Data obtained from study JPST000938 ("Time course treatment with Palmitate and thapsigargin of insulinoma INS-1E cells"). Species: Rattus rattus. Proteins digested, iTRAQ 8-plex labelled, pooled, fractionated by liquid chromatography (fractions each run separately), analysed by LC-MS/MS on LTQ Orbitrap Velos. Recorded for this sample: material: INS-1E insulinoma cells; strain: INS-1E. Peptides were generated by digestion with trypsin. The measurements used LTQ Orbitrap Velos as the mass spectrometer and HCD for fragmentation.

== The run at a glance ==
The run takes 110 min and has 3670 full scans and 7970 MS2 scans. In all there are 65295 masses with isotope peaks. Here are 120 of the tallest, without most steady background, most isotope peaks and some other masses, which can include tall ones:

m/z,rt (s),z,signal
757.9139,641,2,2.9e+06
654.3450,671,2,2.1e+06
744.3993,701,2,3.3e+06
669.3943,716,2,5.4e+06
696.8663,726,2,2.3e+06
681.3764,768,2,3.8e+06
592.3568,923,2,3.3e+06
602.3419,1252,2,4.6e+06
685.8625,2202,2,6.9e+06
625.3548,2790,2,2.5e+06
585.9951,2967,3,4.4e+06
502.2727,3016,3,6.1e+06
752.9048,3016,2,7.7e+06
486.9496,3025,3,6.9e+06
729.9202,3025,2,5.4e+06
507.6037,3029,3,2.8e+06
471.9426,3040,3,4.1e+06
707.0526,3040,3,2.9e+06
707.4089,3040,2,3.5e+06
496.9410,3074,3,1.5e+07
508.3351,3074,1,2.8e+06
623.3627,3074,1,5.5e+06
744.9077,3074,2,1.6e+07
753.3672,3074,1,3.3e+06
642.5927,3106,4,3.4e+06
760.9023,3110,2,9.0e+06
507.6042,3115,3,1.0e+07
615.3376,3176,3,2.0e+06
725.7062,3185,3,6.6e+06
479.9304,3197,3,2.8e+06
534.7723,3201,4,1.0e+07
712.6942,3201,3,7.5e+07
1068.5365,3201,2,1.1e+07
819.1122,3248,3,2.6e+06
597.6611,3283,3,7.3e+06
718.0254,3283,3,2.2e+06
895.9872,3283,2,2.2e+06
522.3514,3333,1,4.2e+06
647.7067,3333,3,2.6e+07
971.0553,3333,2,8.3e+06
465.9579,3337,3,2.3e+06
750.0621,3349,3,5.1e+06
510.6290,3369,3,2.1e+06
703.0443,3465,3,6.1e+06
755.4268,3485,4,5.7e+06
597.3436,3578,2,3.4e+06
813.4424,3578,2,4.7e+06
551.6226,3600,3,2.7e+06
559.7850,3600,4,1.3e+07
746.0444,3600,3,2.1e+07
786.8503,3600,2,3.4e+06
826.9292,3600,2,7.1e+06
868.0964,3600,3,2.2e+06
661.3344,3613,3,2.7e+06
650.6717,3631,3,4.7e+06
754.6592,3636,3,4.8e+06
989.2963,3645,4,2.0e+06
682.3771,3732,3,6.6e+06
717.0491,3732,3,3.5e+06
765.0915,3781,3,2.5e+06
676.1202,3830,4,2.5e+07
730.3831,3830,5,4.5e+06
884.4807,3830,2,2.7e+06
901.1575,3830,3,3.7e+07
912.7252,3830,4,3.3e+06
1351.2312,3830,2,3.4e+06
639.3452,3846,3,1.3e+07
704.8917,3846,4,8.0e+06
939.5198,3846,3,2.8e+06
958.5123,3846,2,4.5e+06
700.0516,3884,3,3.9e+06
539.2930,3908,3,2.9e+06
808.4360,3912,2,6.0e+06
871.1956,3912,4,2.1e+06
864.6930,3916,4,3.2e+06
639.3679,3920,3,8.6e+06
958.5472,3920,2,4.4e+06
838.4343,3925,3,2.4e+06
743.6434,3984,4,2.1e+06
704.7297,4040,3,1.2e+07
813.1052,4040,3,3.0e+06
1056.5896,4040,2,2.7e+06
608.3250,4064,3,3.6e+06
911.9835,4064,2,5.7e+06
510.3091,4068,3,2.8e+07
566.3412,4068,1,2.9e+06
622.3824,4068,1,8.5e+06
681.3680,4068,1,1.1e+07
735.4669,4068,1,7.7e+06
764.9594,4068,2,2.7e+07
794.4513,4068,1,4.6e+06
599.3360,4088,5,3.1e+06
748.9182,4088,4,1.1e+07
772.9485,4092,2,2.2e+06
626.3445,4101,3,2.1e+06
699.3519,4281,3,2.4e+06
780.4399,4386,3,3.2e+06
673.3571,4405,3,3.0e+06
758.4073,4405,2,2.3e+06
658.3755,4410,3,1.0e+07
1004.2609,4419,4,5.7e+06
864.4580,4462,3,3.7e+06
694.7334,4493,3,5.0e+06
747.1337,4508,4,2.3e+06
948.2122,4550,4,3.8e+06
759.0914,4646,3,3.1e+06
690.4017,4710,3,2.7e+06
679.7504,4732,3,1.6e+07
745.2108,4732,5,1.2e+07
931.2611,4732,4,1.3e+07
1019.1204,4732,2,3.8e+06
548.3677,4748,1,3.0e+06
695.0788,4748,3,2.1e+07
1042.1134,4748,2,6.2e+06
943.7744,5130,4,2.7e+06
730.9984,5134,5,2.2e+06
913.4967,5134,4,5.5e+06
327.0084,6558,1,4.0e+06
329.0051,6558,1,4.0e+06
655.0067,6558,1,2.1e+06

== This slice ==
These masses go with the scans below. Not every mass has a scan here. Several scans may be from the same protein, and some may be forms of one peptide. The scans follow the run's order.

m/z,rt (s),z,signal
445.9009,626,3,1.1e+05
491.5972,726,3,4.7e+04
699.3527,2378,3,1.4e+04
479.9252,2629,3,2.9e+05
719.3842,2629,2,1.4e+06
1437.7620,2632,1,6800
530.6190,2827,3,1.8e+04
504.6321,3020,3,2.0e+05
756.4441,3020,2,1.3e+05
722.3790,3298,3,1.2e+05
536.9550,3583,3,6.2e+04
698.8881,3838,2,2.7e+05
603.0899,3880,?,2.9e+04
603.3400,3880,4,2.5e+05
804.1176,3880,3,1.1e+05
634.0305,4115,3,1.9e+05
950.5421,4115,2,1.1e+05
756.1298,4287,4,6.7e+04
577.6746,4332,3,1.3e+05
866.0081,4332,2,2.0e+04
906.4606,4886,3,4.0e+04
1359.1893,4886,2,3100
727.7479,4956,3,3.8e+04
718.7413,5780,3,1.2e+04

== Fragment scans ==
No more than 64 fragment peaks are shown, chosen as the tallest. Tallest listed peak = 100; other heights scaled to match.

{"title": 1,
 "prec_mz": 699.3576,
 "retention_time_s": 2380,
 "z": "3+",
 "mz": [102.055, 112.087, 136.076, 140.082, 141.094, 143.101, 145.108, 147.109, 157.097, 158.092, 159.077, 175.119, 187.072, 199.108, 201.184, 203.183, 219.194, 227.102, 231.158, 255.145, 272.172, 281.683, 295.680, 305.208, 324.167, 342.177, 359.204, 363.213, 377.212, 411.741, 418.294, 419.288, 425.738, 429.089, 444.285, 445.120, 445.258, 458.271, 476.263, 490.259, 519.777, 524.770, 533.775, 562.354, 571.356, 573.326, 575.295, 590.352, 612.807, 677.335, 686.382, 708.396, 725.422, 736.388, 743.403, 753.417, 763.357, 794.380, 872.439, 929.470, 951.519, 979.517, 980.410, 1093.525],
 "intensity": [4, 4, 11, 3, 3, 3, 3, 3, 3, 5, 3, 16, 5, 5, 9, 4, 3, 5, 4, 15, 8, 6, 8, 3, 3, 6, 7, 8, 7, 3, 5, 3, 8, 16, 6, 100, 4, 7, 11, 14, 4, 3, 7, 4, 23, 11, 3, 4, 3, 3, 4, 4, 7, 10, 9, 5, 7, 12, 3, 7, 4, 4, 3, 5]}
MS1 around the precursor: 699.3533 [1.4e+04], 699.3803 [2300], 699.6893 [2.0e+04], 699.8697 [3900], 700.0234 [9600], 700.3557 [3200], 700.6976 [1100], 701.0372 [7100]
Best match: [+304.2054]-REYPESTGEGDLVSPR
Est. probability: 99%
Identified fragments: y5 571.356, y1 175.119, y2-NH3 255.145, b5++ 490.259, immonium Y 136.076, b2-NH3 573.326, b3-NH3 736.388, y7 743.403, b2++ 295.680, y2 272.172, b4++ 425.738, y4 458.271, b3++ 377.212, b11++ 763.357, y9 929.470, b6++ 533.775, a3 725.422, y3 359.204, y3-NH3 342.177, internal-PE 227.102, internal-PE-CO 199.108, b3 753.417, internal-GE 187.072, y1-NH3 158.092, b2 590.352, b1++ 231.158, a2 562.354, a5 951.519, immonium R-NH3 112.087, immonium E 102.055, b5 979.517, y6 686.382, internal-TG 159.077, b7-H2O++ 575.295, b6-H2O++ 524.770, y8 872.439, cleaved tag 305.208, b8++ 612.807, b9++ 677.335

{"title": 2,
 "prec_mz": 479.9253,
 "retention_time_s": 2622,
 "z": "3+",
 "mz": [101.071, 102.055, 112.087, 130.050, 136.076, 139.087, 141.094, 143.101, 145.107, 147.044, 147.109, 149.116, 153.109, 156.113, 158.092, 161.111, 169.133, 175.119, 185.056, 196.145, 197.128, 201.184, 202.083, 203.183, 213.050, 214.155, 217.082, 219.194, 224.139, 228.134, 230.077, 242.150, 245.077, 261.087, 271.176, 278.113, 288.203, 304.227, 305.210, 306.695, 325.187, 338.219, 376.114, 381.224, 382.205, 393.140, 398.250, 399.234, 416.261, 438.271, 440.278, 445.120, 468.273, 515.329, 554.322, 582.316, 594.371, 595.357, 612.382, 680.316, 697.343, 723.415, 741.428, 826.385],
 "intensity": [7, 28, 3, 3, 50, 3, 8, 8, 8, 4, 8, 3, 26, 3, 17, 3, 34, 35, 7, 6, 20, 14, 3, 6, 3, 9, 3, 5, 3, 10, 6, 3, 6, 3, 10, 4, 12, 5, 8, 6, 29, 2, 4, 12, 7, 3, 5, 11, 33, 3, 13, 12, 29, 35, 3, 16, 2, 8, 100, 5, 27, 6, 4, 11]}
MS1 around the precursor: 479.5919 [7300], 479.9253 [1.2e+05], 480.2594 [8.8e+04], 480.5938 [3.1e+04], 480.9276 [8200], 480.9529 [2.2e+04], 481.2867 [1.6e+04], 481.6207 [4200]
Best match: [+304.2054]-YNDEPVQIR
Est. probability: 99%
Identified fragments: y5 612.382, immonium Y 136.076, y1 175.119, y4 515.329, internal-PV-CO 169.133, y3 416.261, internal-PVQ 325.187, b1 468.273, immonium E 102.055, b3 697.343, internal-PV 197.128, y1-NH3 158.092, b2 582.316, a1 440.278, y2 288.203, y3-NH3 399.234, b4 826.385, internal-VQ 228.134, y2-NH3 271.176, internal-QI-CO 214.155, cleaved tag 305.210, y5-NH3 595.357, immonium Q 101.071, y6-H2O 723.415, internal-ND 230.077, internal-DE 245.077, y5++ 306.695, b3-NH3 680.316, y3-H2O 398.250, y6 741.428, a2 554.322, internal-PVQI 438.271, internal-QI 242.150, internal-DE-CO 217.082, internal-ND-CO 202.083, immonium R-NH3 112.087

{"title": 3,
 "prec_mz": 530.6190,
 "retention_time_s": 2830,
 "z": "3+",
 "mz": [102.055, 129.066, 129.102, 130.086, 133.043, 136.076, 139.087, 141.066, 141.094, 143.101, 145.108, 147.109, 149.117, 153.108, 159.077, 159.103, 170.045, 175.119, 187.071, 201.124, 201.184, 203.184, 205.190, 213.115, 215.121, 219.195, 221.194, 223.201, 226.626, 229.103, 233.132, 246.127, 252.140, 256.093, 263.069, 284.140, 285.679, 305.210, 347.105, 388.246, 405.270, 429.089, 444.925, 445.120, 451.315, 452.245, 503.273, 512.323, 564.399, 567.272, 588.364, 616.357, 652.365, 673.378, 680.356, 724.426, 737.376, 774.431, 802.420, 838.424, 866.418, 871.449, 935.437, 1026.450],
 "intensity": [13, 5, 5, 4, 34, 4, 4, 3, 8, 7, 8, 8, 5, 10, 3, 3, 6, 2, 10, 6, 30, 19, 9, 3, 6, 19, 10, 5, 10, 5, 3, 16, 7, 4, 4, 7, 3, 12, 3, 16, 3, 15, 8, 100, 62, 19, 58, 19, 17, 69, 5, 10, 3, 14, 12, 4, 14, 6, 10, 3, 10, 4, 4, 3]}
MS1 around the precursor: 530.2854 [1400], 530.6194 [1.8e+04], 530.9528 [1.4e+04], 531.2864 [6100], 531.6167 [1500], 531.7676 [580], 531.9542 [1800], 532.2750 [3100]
Best match: [+304.2054]-M[+15.9949]DLGEC[+57.0215]LK[+304.2054]
Est. probability: 99%
Identified fragments: b2 567.272, y1 451.315, b2-CH4SO 503.273, immonium C(cam) 133.043, b1 452.245, y2 564.399, b4-CH4SO 673.378, b4 737.376, immonium E 102.055, b3 680.356, cleaved tag 305.210, b3-CH4SO 616.357, b5 866.418, b5-CH4SO 802.420, y3 724.426, a3 652.365, a5 838.424, b6 1026.450, internal-GEC[+57.0215] 347.105

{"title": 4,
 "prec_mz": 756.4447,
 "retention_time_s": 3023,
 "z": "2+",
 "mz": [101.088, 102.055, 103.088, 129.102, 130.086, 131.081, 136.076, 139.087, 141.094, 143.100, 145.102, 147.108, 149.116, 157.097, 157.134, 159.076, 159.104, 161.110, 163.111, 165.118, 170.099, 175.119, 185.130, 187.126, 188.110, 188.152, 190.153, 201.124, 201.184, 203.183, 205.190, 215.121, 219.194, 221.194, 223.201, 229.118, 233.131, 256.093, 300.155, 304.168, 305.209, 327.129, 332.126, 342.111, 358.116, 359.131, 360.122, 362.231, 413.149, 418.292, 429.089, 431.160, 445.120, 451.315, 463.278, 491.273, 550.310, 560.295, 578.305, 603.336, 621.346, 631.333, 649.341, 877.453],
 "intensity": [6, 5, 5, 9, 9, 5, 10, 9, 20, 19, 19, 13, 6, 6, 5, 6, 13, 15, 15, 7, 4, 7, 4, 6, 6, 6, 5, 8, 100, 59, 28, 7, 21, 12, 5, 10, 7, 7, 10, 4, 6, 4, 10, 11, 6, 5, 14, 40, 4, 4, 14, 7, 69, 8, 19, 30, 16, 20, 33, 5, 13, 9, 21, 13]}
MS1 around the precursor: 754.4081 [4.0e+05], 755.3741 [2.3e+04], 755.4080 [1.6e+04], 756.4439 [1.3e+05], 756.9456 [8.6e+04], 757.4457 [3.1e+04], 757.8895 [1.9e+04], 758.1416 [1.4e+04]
Best match: [+304.2054]-GESALDLAK[+304.2054]
Est. probability: 99%
Identified fragments: b1 362.231, b3 578.305, b2 491.273, b4 649.341, b3-H2O 560.295, a2 463.278, a3 550.310, a4 621.346, b6 877.453, internal-ALD 300.155, b4-H2O 631.333, y1 451.315, cleaved tag 305.209, immonium E 102.055

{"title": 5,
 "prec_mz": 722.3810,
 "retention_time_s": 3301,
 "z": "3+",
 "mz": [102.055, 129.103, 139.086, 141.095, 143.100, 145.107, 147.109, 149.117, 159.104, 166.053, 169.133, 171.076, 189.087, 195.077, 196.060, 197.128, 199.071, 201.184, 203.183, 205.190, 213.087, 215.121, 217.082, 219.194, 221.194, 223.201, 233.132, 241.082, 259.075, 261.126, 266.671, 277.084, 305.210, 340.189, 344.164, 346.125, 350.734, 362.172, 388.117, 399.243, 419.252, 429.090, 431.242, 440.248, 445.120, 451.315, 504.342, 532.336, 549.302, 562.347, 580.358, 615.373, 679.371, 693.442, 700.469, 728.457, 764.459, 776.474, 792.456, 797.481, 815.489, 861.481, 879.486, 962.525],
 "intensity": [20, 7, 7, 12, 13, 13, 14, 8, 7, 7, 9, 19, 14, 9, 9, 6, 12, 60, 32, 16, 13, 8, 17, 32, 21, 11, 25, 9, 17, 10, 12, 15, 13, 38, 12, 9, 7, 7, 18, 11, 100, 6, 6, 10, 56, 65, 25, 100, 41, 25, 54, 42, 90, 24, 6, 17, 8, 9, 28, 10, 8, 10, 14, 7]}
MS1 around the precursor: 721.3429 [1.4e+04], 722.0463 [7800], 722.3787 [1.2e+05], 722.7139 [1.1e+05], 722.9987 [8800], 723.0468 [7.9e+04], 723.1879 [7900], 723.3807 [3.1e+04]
Best match: [+304.2054]-NLM[+15.9949]LSTSEEM[+15.9949]IEK[+304.2054]
Est. probability: 99%
Identified fragments: b1 419.252, b2 532.336, b3 679.371, y1 451.315, y2 580.358, b3-CH4SO 615.373, b4 792.456, y2-H2O 562.347, a2 504.342, y3 693.442, immonium E 102.055, b4-CH4SO 728.457, b5 879.486, cleaved tag 305.210, b5-H2O 861.481, y4-CH4SO 776.474, internal-SEE 346.125, a4 764.459, b5-CH4SO 815.489, b6-H2O 962.525

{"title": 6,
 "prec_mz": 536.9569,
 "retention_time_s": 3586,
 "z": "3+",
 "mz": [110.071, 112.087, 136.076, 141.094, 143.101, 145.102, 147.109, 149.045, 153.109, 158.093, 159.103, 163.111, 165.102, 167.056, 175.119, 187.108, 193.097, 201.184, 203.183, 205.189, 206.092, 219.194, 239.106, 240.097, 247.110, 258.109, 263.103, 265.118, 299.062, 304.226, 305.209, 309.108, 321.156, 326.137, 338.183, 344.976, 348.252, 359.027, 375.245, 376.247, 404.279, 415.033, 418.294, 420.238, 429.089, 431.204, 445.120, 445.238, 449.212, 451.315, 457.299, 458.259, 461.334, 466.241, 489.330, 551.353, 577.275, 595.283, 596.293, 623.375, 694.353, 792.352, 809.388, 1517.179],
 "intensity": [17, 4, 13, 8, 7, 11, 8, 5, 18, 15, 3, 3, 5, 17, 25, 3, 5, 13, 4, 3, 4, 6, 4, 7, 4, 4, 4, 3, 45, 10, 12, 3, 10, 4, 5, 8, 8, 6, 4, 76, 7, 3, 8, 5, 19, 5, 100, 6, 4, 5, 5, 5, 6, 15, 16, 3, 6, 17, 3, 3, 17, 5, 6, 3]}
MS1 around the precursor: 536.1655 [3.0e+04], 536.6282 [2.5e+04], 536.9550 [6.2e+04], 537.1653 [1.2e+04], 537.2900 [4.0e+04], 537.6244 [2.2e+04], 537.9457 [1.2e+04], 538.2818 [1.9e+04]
Best match: unidentified

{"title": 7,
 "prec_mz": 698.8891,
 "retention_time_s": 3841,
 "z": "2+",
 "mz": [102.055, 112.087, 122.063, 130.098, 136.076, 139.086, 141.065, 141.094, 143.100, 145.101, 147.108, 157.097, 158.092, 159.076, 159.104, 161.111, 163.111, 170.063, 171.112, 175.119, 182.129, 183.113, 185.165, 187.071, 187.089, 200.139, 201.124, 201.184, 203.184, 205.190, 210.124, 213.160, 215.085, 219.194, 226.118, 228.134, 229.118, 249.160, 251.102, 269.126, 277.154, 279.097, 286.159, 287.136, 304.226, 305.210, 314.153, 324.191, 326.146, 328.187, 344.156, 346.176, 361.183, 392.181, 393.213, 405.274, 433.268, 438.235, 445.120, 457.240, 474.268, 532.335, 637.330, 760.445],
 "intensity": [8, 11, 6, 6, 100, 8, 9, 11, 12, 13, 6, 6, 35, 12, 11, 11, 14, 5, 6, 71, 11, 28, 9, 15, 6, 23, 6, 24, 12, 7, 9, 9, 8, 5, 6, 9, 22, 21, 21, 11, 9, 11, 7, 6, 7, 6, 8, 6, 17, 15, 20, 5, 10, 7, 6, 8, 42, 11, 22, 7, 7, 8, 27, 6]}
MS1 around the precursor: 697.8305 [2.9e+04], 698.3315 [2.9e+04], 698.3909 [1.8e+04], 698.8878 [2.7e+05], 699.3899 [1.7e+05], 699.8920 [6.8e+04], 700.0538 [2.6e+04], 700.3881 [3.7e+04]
Best match: [+304.2054]-QVLDYLGER
Est. probability: 99%
Identified fragments: immonium Y 136.076, y1 175.119, b1 433.268, y1-NH3 158.092, y5 637.330, y4-NH3++ 229.118, internal-YL-CO 249.160, internal-DY-CO 251.102, y3-NH3 344.156, internal-GE 187.071, internal-VLD 328.187, internal-GE-CO 159.076, internal-DY 279.097, immonium R-NH3 112.087, y3 361.183, internal-YL 277.154, internal-VL-CO 185.165, internal-VL 213.160, b2 532.335, immonium E 102.055, a1 405.274, y4-NH3 457.240, internal-LDY 392.181, y4 474.268, b4 760.445, y2-NH3 287.136, internal-LG 171.112, cleaved tag 305.210

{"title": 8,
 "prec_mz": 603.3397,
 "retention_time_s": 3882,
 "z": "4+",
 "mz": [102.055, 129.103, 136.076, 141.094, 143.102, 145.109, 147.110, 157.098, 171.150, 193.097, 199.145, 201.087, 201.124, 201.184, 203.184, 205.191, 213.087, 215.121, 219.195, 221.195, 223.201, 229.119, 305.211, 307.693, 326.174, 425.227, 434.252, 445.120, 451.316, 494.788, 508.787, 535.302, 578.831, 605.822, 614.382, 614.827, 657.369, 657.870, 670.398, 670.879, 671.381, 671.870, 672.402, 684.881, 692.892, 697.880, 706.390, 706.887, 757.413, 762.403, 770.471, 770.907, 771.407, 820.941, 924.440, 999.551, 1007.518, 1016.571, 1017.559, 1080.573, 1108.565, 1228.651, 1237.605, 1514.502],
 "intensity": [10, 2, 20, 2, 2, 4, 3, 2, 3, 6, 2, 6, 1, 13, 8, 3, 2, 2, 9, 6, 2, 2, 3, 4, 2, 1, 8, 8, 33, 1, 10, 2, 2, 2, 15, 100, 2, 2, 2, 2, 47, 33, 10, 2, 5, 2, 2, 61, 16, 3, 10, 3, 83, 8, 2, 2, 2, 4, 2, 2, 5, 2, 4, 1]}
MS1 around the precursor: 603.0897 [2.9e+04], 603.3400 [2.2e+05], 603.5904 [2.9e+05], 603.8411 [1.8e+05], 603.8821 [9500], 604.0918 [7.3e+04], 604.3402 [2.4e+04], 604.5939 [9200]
Best match: [+304.2054]-ETPRVEPDLAEVVGYK[+304.2054]
Est. probability: 99%
Identified fragments: b8++ 614.827, b11++ 771.407, b10++ 706.887, y1 451.316, immonium Y 136.076, y2 614.382, y4 770.471, b6++ 508.787, immonium E 102.055, b1 434.252, b12++ 820.941, internal-AE 201.087, y2++ 307.693, b6 1016.571, internal-VV-CO 171.150, cleaved tag 305.211, b8 1228.651, b2 535.302, internal-VG 157.098, b6 isotope 1017.559, b8-H2O++ 605.822, internal-PD 213.087, internal-VG-CO 129.103, internal-VE 229.119, b6-NH3 999.551, internal-VV 199.145, internal-VEP 326.174, internal-VE-CO 201.124

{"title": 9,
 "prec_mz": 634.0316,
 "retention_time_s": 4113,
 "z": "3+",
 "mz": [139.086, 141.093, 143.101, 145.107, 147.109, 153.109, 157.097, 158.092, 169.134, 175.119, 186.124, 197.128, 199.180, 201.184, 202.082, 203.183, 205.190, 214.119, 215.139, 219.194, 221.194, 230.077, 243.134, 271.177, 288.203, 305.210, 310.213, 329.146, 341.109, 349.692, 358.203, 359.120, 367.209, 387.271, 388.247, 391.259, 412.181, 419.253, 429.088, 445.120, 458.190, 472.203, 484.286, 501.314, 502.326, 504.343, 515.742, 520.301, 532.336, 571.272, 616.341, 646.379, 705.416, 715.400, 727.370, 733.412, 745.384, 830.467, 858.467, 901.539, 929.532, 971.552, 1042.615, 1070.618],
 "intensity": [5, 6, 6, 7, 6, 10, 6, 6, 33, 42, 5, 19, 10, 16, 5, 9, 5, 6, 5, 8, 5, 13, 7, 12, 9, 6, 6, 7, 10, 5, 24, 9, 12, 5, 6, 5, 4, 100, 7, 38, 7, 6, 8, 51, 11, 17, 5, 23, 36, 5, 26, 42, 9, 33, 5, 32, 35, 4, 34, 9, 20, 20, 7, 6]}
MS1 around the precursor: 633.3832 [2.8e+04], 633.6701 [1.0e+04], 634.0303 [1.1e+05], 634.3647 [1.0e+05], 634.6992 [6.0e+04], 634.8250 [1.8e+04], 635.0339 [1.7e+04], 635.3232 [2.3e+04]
Best match: [+304.2054]-NLNSPVLLEDNVIR
Est. probability: 99%
Identified fragments: b1 419.253, y4 501.314, y1 175.119, b3 646.379, b2 532.336, y6 745.384, y7 858.467, internal-PV-CO 169.134, b4-H2O 715.400, b4 733.412, y5 616.341, b6 929.532, y8 971.552, internal-PV 197.128, a2 504.343, internal-DN 230.077, y2-NH3 271.177, y4 isotope 502.326, internal-EDN-H2O 341.109, y2 288.203, internal-EDN 359.120, a4 705.416, a6 901.539, y4-NH3 484.286, internal-EDNV 458.190, internal-DNV 329.146, b7 1042.615, internal-LE 243.134, internal-NV 214.119, cleaved tag 305.210, y1-NH3 158.092, internal-PVL 310.213, y9 1070.618, internal-LEDN 472.203, internal-NS 202.082, internal-NV-CO 186.124, y3 387.271, a1 391.259, internal-LE-CO 215.139, y6-H2O 727.370, b5 830.467

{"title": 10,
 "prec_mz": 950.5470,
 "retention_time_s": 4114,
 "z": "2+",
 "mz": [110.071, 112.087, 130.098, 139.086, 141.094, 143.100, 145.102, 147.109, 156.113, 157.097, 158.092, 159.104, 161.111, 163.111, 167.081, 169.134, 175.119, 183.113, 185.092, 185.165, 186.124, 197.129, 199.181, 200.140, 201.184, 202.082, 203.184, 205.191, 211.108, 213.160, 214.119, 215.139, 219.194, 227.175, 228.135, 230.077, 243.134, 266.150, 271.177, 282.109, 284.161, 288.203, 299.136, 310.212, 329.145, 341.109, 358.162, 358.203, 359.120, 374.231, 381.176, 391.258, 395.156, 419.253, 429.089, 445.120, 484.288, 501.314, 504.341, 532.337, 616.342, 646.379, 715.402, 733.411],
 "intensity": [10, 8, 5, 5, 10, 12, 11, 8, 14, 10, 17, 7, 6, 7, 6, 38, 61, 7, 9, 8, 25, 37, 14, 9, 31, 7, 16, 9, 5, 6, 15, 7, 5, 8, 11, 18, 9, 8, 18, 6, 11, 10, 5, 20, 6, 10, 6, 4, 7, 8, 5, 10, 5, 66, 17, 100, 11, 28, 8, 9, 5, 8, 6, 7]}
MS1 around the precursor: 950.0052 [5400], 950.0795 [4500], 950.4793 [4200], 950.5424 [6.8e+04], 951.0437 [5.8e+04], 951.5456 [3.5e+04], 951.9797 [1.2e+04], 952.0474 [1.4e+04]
Same neutral mass as scan 9, in a different charge state and at about the same time. The peaks in common include that scan's b1, b2, b3, b4, y1, y2, y4 and y5.
Best match: [+304.2054]-NLNSPVLLEDNVIR
Est. probability: 90%
Identified fragments: b1 419.253, y1 175.119, y4 501.314, internal-PVL 310.212, y2-NH3 271.177, y1-NH3 158.092, y4-NH3 484.288, internal-SPV 284.161, a1 391.258, y2 288.203, internal-EDN-H2O 341.109, b2 532.337, b3 646.379, immonium R-NH3 112.087, internal-SPV-H2O 266.150, a2 504.341, b4 733.411, internal-EDN 359.120, internal-LED 358.162, b4-H2O 715.402, internal-DNV 329.145, internal-NSP 299.136, y5 616.342

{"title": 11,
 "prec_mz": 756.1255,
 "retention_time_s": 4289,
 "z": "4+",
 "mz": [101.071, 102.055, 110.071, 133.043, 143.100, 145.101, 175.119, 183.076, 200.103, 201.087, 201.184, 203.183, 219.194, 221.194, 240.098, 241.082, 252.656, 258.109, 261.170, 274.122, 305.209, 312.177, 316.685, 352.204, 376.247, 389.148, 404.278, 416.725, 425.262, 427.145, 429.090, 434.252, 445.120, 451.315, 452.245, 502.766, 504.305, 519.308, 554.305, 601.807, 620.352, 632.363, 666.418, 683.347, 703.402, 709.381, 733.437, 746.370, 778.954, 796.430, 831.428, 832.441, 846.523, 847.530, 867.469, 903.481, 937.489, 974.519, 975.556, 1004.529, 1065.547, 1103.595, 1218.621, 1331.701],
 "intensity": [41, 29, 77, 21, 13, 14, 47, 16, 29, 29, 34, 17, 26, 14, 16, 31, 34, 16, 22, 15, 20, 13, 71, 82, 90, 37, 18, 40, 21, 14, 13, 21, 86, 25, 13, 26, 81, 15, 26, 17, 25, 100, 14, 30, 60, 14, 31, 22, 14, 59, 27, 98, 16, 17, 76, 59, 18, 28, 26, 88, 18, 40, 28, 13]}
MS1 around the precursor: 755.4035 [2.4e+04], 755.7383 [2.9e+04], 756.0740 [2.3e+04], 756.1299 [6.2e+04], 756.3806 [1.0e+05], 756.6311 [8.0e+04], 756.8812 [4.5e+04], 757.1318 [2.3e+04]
Best match: [+304.2054]-AQQAEAAQEEGLC[+57.0215]LDVHALEELHR
Est. probability: 99%
Identified fragments: b3 632.363, b5 832.441, b1 376.247, y8 1004.529, b2 504.305, immonium H 110.071, y7 867.469, b4 703.402, y6 796.430, b6 903.481, y1 175.119, immonium Q 101.071, y9 1103.595, internal-C[+57.0215]LD 389.148, y5 683.347, internal-AE 201.087, internal-QA 200.103, immonium E 102.055, b7 974.519, y10 1218.621, y14++ 831.428, y4 554.305, y8++ 502.766, y12++ 746.370, y3 425.262, immonium C(cam) 133.043, cleaved tag 305.209, internal-AE-H2O 183.076, internal-QE-H2O 240.098, internal-QE 258.109, internal-LC[+57.0215] 274.122, y2 312.177, y11 1331.701
Apparently also in the isolation window: [+304.2054]-VDTILEFSQNM[+15.9949]NTK[+304.2054]/3 at m/z 755.40, with y1 451.315, b2 519.308, b3 620.352, y3 666.418, b4 733.437, b5 846.523, b6 975.556

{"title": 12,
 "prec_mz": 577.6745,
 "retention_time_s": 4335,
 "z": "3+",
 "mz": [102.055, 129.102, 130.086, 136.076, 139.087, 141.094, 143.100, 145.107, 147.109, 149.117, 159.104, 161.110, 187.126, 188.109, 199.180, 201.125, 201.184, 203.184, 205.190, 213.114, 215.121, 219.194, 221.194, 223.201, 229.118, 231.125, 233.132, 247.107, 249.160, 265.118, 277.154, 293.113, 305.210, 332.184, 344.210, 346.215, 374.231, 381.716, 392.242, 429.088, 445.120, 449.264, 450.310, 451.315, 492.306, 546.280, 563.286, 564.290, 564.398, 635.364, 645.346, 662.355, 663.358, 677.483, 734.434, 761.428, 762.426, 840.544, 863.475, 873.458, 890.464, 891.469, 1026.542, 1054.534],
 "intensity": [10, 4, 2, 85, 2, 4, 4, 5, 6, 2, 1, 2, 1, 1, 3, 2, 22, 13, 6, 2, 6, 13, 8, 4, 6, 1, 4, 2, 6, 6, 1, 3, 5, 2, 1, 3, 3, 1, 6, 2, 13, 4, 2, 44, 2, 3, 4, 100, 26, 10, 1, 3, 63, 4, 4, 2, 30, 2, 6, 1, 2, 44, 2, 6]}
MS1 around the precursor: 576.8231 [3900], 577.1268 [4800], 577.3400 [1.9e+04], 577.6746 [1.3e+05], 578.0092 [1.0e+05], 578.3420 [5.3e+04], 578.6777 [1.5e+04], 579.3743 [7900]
Best match: [+304.2054]-SGDVVEYLLK[+304.2054]
Est. probability: 99%
Identified fragments: b3 564.290, immonium Y 136.076, b4 663.358, b6 891.469, y1 451.315, b5 762.426, y2 564.398, immonium E 102.055, a4 635.364, b1 392.242, a6 863.475, internal-YL-CO 249.160, internal-VE 229.118, internal-EY-CO 265.118, b7 1054.534, cleaved tag 305.210, y3 677.483, b2 449.264, a5 734.434, b3-H2O 546.280, internal-EY 293.113, a7 1026.542, internal-VE-CO 201.125, y4 840.544, b6-H2O 873.458, internal-YL 277.154, b4-H2O 645.346

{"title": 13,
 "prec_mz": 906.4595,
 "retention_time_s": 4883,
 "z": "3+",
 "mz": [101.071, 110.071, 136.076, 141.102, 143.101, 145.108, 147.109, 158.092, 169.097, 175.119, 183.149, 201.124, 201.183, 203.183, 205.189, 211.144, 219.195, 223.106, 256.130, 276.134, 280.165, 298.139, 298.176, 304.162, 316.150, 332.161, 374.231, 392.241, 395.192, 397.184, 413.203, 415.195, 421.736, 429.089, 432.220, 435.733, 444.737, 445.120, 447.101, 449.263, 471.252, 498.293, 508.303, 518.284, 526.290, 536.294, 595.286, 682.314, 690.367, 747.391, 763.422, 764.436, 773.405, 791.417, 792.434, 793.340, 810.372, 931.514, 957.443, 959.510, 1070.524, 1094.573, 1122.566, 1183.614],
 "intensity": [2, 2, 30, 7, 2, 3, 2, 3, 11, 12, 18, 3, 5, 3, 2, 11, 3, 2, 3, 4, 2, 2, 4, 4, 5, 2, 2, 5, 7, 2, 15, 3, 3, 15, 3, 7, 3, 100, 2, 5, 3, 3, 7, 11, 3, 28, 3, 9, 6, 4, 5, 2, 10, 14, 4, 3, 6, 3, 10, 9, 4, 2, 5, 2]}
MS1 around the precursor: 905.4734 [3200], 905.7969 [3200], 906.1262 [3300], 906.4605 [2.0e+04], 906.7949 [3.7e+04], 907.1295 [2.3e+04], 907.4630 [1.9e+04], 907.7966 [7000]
Best match: [+304.2054]-SGSPGTPAYPLSDLLFQSYQER
Est. probability: 99%
Identified fragments: immonium Y 136.076, b3 536.294, internal-PL-CO 183.149, internal-PLSD 413.203, b6 791.417, y1 175.119, b3-H2O 518.284, internal-PL 211.144, internal-PA 169.097, y7 957.443, b6-H2O 773.405, b8 959.510, y5 682.314, internal-PA-CO 141.102, a3 508.303, y6 810.372, b5 690.367, b1 392.241, internal-LSD 316.150, b2 449.263, b9 1122.566, a6 763.422, internal-PLS 298.176, y8 1070.524, y2 304.162, internal-FQ 276.134, y1-NH3 158.092, internal-PLSDL 526.290, internal-LS 201.124, y3 432.220, y4 595.286, a8 931.514, internal-PGT 256.130, y3-NH3 415.195, y6-NH3 793.340, y6-NH3++ 397.184, a9 1094.573, immonium Q 101.071, y9 1183.614, y4++ 298.139, internal-PAY 332.161, internal-PLS-H2O 280.165, a6 isotope 764.436

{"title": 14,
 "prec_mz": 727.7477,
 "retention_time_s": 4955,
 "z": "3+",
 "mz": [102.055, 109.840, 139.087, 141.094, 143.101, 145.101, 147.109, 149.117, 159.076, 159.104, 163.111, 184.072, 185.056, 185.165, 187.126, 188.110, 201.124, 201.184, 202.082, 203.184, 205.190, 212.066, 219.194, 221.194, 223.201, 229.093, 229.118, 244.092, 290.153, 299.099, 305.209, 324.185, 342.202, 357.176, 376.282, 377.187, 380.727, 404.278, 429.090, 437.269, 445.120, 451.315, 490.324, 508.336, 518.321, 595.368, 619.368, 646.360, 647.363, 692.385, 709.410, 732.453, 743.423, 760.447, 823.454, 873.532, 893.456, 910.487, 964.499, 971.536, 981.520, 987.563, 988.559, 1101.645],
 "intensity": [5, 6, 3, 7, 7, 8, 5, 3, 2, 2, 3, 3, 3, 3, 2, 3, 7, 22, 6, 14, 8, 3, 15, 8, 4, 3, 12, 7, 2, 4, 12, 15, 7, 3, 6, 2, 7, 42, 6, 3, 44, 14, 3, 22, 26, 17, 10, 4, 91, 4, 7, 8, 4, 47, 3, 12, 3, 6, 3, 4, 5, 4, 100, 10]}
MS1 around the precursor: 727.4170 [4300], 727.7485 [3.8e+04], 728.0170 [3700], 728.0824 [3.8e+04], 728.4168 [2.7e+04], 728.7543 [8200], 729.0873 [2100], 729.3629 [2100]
Best match: [+304.2054]-VNELLDLVASNNSGK[+304.2054]
Est. probability: 99%
Identified fragments: b6 988.559, b3 647.363, b4 760.447, b1 404.278, b2 518.321, y2 508.336, y3 595.368, y1 451.315, internal-LD 229.118, b5 873.532, cleaved tag 305.209, b7 1101.645, a3 619.368, a4 732.453, y4 709.410, internal-LLD 342.202, internal-NE 244.092, internal-LD-CO 201.124, internal-SN 202.082, a1 376.282, y6 910.487, y7 981.520, immonium E 102.055, y4-NH3 692.385, b6-NH3 971.536, b4-NH3 743.423, internal-SN-H2O 184.072, y5 823.454, internal-NEL 357.176, y7-NH3 964.499, internal-NN 229.093, y6-NH3 893.456, a2 490.324, internal-AS 159.076

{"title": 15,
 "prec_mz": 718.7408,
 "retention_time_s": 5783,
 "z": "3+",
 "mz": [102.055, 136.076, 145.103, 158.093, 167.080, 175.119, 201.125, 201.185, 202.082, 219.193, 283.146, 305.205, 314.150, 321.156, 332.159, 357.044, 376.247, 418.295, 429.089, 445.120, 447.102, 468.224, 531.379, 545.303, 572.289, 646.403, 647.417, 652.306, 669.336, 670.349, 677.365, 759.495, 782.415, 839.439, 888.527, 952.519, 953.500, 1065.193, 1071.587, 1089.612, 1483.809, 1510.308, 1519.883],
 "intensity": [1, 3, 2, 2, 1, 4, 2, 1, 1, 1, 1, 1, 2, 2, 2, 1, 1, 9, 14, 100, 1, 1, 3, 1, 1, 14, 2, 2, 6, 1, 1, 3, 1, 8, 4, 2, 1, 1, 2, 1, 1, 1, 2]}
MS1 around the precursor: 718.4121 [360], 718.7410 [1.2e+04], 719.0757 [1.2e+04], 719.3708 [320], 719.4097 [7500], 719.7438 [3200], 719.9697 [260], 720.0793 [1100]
Best match: [+304.2054]-LLDLENSLLGLPSFYR
Est. probability: 99%
Identified fragments: b3 646.403, b1 418.295, y7 839.439, y5 669.336, y1 175.119, b5 888.527, b4 759.495, b2 531.379, immonium Y 136.076, y5-NH3 652.306, y8 952.519, y2-NH3 321.156, internal-PSF 332.159, b3 isotope 647.417, b7-H2O 1071.587, internal-PSF-H2O 314.150, y1-NH3 158.093, b7 1089.612, immonium E 102.055, y6 782.415, y5 isotope 670.349, y3-NH3 468.224, y4 572.289

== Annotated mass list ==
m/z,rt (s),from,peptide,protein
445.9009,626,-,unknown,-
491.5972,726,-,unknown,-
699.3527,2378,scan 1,[+304.2054]-REYPESTGEGDLVSPR,Gprin1
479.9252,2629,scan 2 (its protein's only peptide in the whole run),[+304.2054]-YNDEPVQIR,Vil1 (rests on one peptide)
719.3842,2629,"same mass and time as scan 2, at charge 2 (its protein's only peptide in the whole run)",[+304.2054]-YNDEPVQIR,Vil1 (rests on one peptide)
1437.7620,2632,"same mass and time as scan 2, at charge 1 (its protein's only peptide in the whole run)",[+304.2054]-YNDEPVQIR,Vil1 (rests on one peptide)
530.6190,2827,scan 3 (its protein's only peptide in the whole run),[+304.2054]-M[+15.9949]DLGEC[+57.0215]LK[+304.2054],Luc7l2 (rests on one peptide)
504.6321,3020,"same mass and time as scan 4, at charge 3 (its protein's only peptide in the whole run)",[+304.2054]-GESALDLAK[+304.2054],Zdhhc17 (rests on one peptide)
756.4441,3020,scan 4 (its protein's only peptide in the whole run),[+304.2054]-GESALDLAK[+304.2054],Zdhhc17 (rests on one peptide)
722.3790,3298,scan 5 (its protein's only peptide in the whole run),[+304.2054]-NLM[+15.9949]LSTSEEM[+15.9949]IEK[+304.2054],A1cf (rests on one peptide)
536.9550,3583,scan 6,unknown,-
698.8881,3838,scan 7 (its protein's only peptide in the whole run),[+304.2054]-QVLDYLGER,Polr1b (rests on one peptide)
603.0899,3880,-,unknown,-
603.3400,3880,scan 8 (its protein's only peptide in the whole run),[+304.2054]-ETPRVEPDLAEVVGYK[+304.2054],Nudt19 (rests on one peptide)
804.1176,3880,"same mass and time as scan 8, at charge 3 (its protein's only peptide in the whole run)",[+304.2054]-ETPRVEPDLAEVVGYK[+304.2054],Nudt19 (rests on one peptide)
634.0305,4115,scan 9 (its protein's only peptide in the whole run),[+304.2054]-NLNSPVLLEDNVIR,Pigg (rests on one peptide)
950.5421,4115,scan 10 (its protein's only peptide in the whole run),[+304.2054]-NLNSPVLLEDNVIR,Pigg (rests on one peptide)
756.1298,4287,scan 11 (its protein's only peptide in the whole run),[+304.2054]-AQQAEAAQEEGLC[+57.0215]LDVHALEELHR,Aars2 (rests on one peptide)
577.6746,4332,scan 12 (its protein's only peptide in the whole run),[+304.2054]-SGDVVEYLLK[+304.2054],Vars2 (rests on one peptide)
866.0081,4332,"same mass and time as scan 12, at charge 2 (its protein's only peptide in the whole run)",[+304.2054]-SGDVVEYLLK[+304.2054],Vars2 (rests on one peptide)
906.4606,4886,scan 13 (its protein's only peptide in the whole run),[+304.2054]-SGSPGTPAYPLSDLLFQSYQER,Ccdc97 (rests on one peptide)
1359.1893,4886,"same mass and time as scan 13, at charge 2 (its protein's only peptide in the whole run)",[+304.2054]-SGSPGTPAYPLSDLLFQSYQER,Ccdc97 (rests on one peptide)
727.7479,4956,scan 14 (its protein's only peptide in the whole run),[+304.2054]-VNELLDLVASNNSGK[+304.2054],Lig4 (rests on one peptide)
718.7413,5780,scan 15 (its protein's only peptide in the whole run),[+304.2054]-LLDLENSLLGLPSFYR,Pxk (rests on one peptide)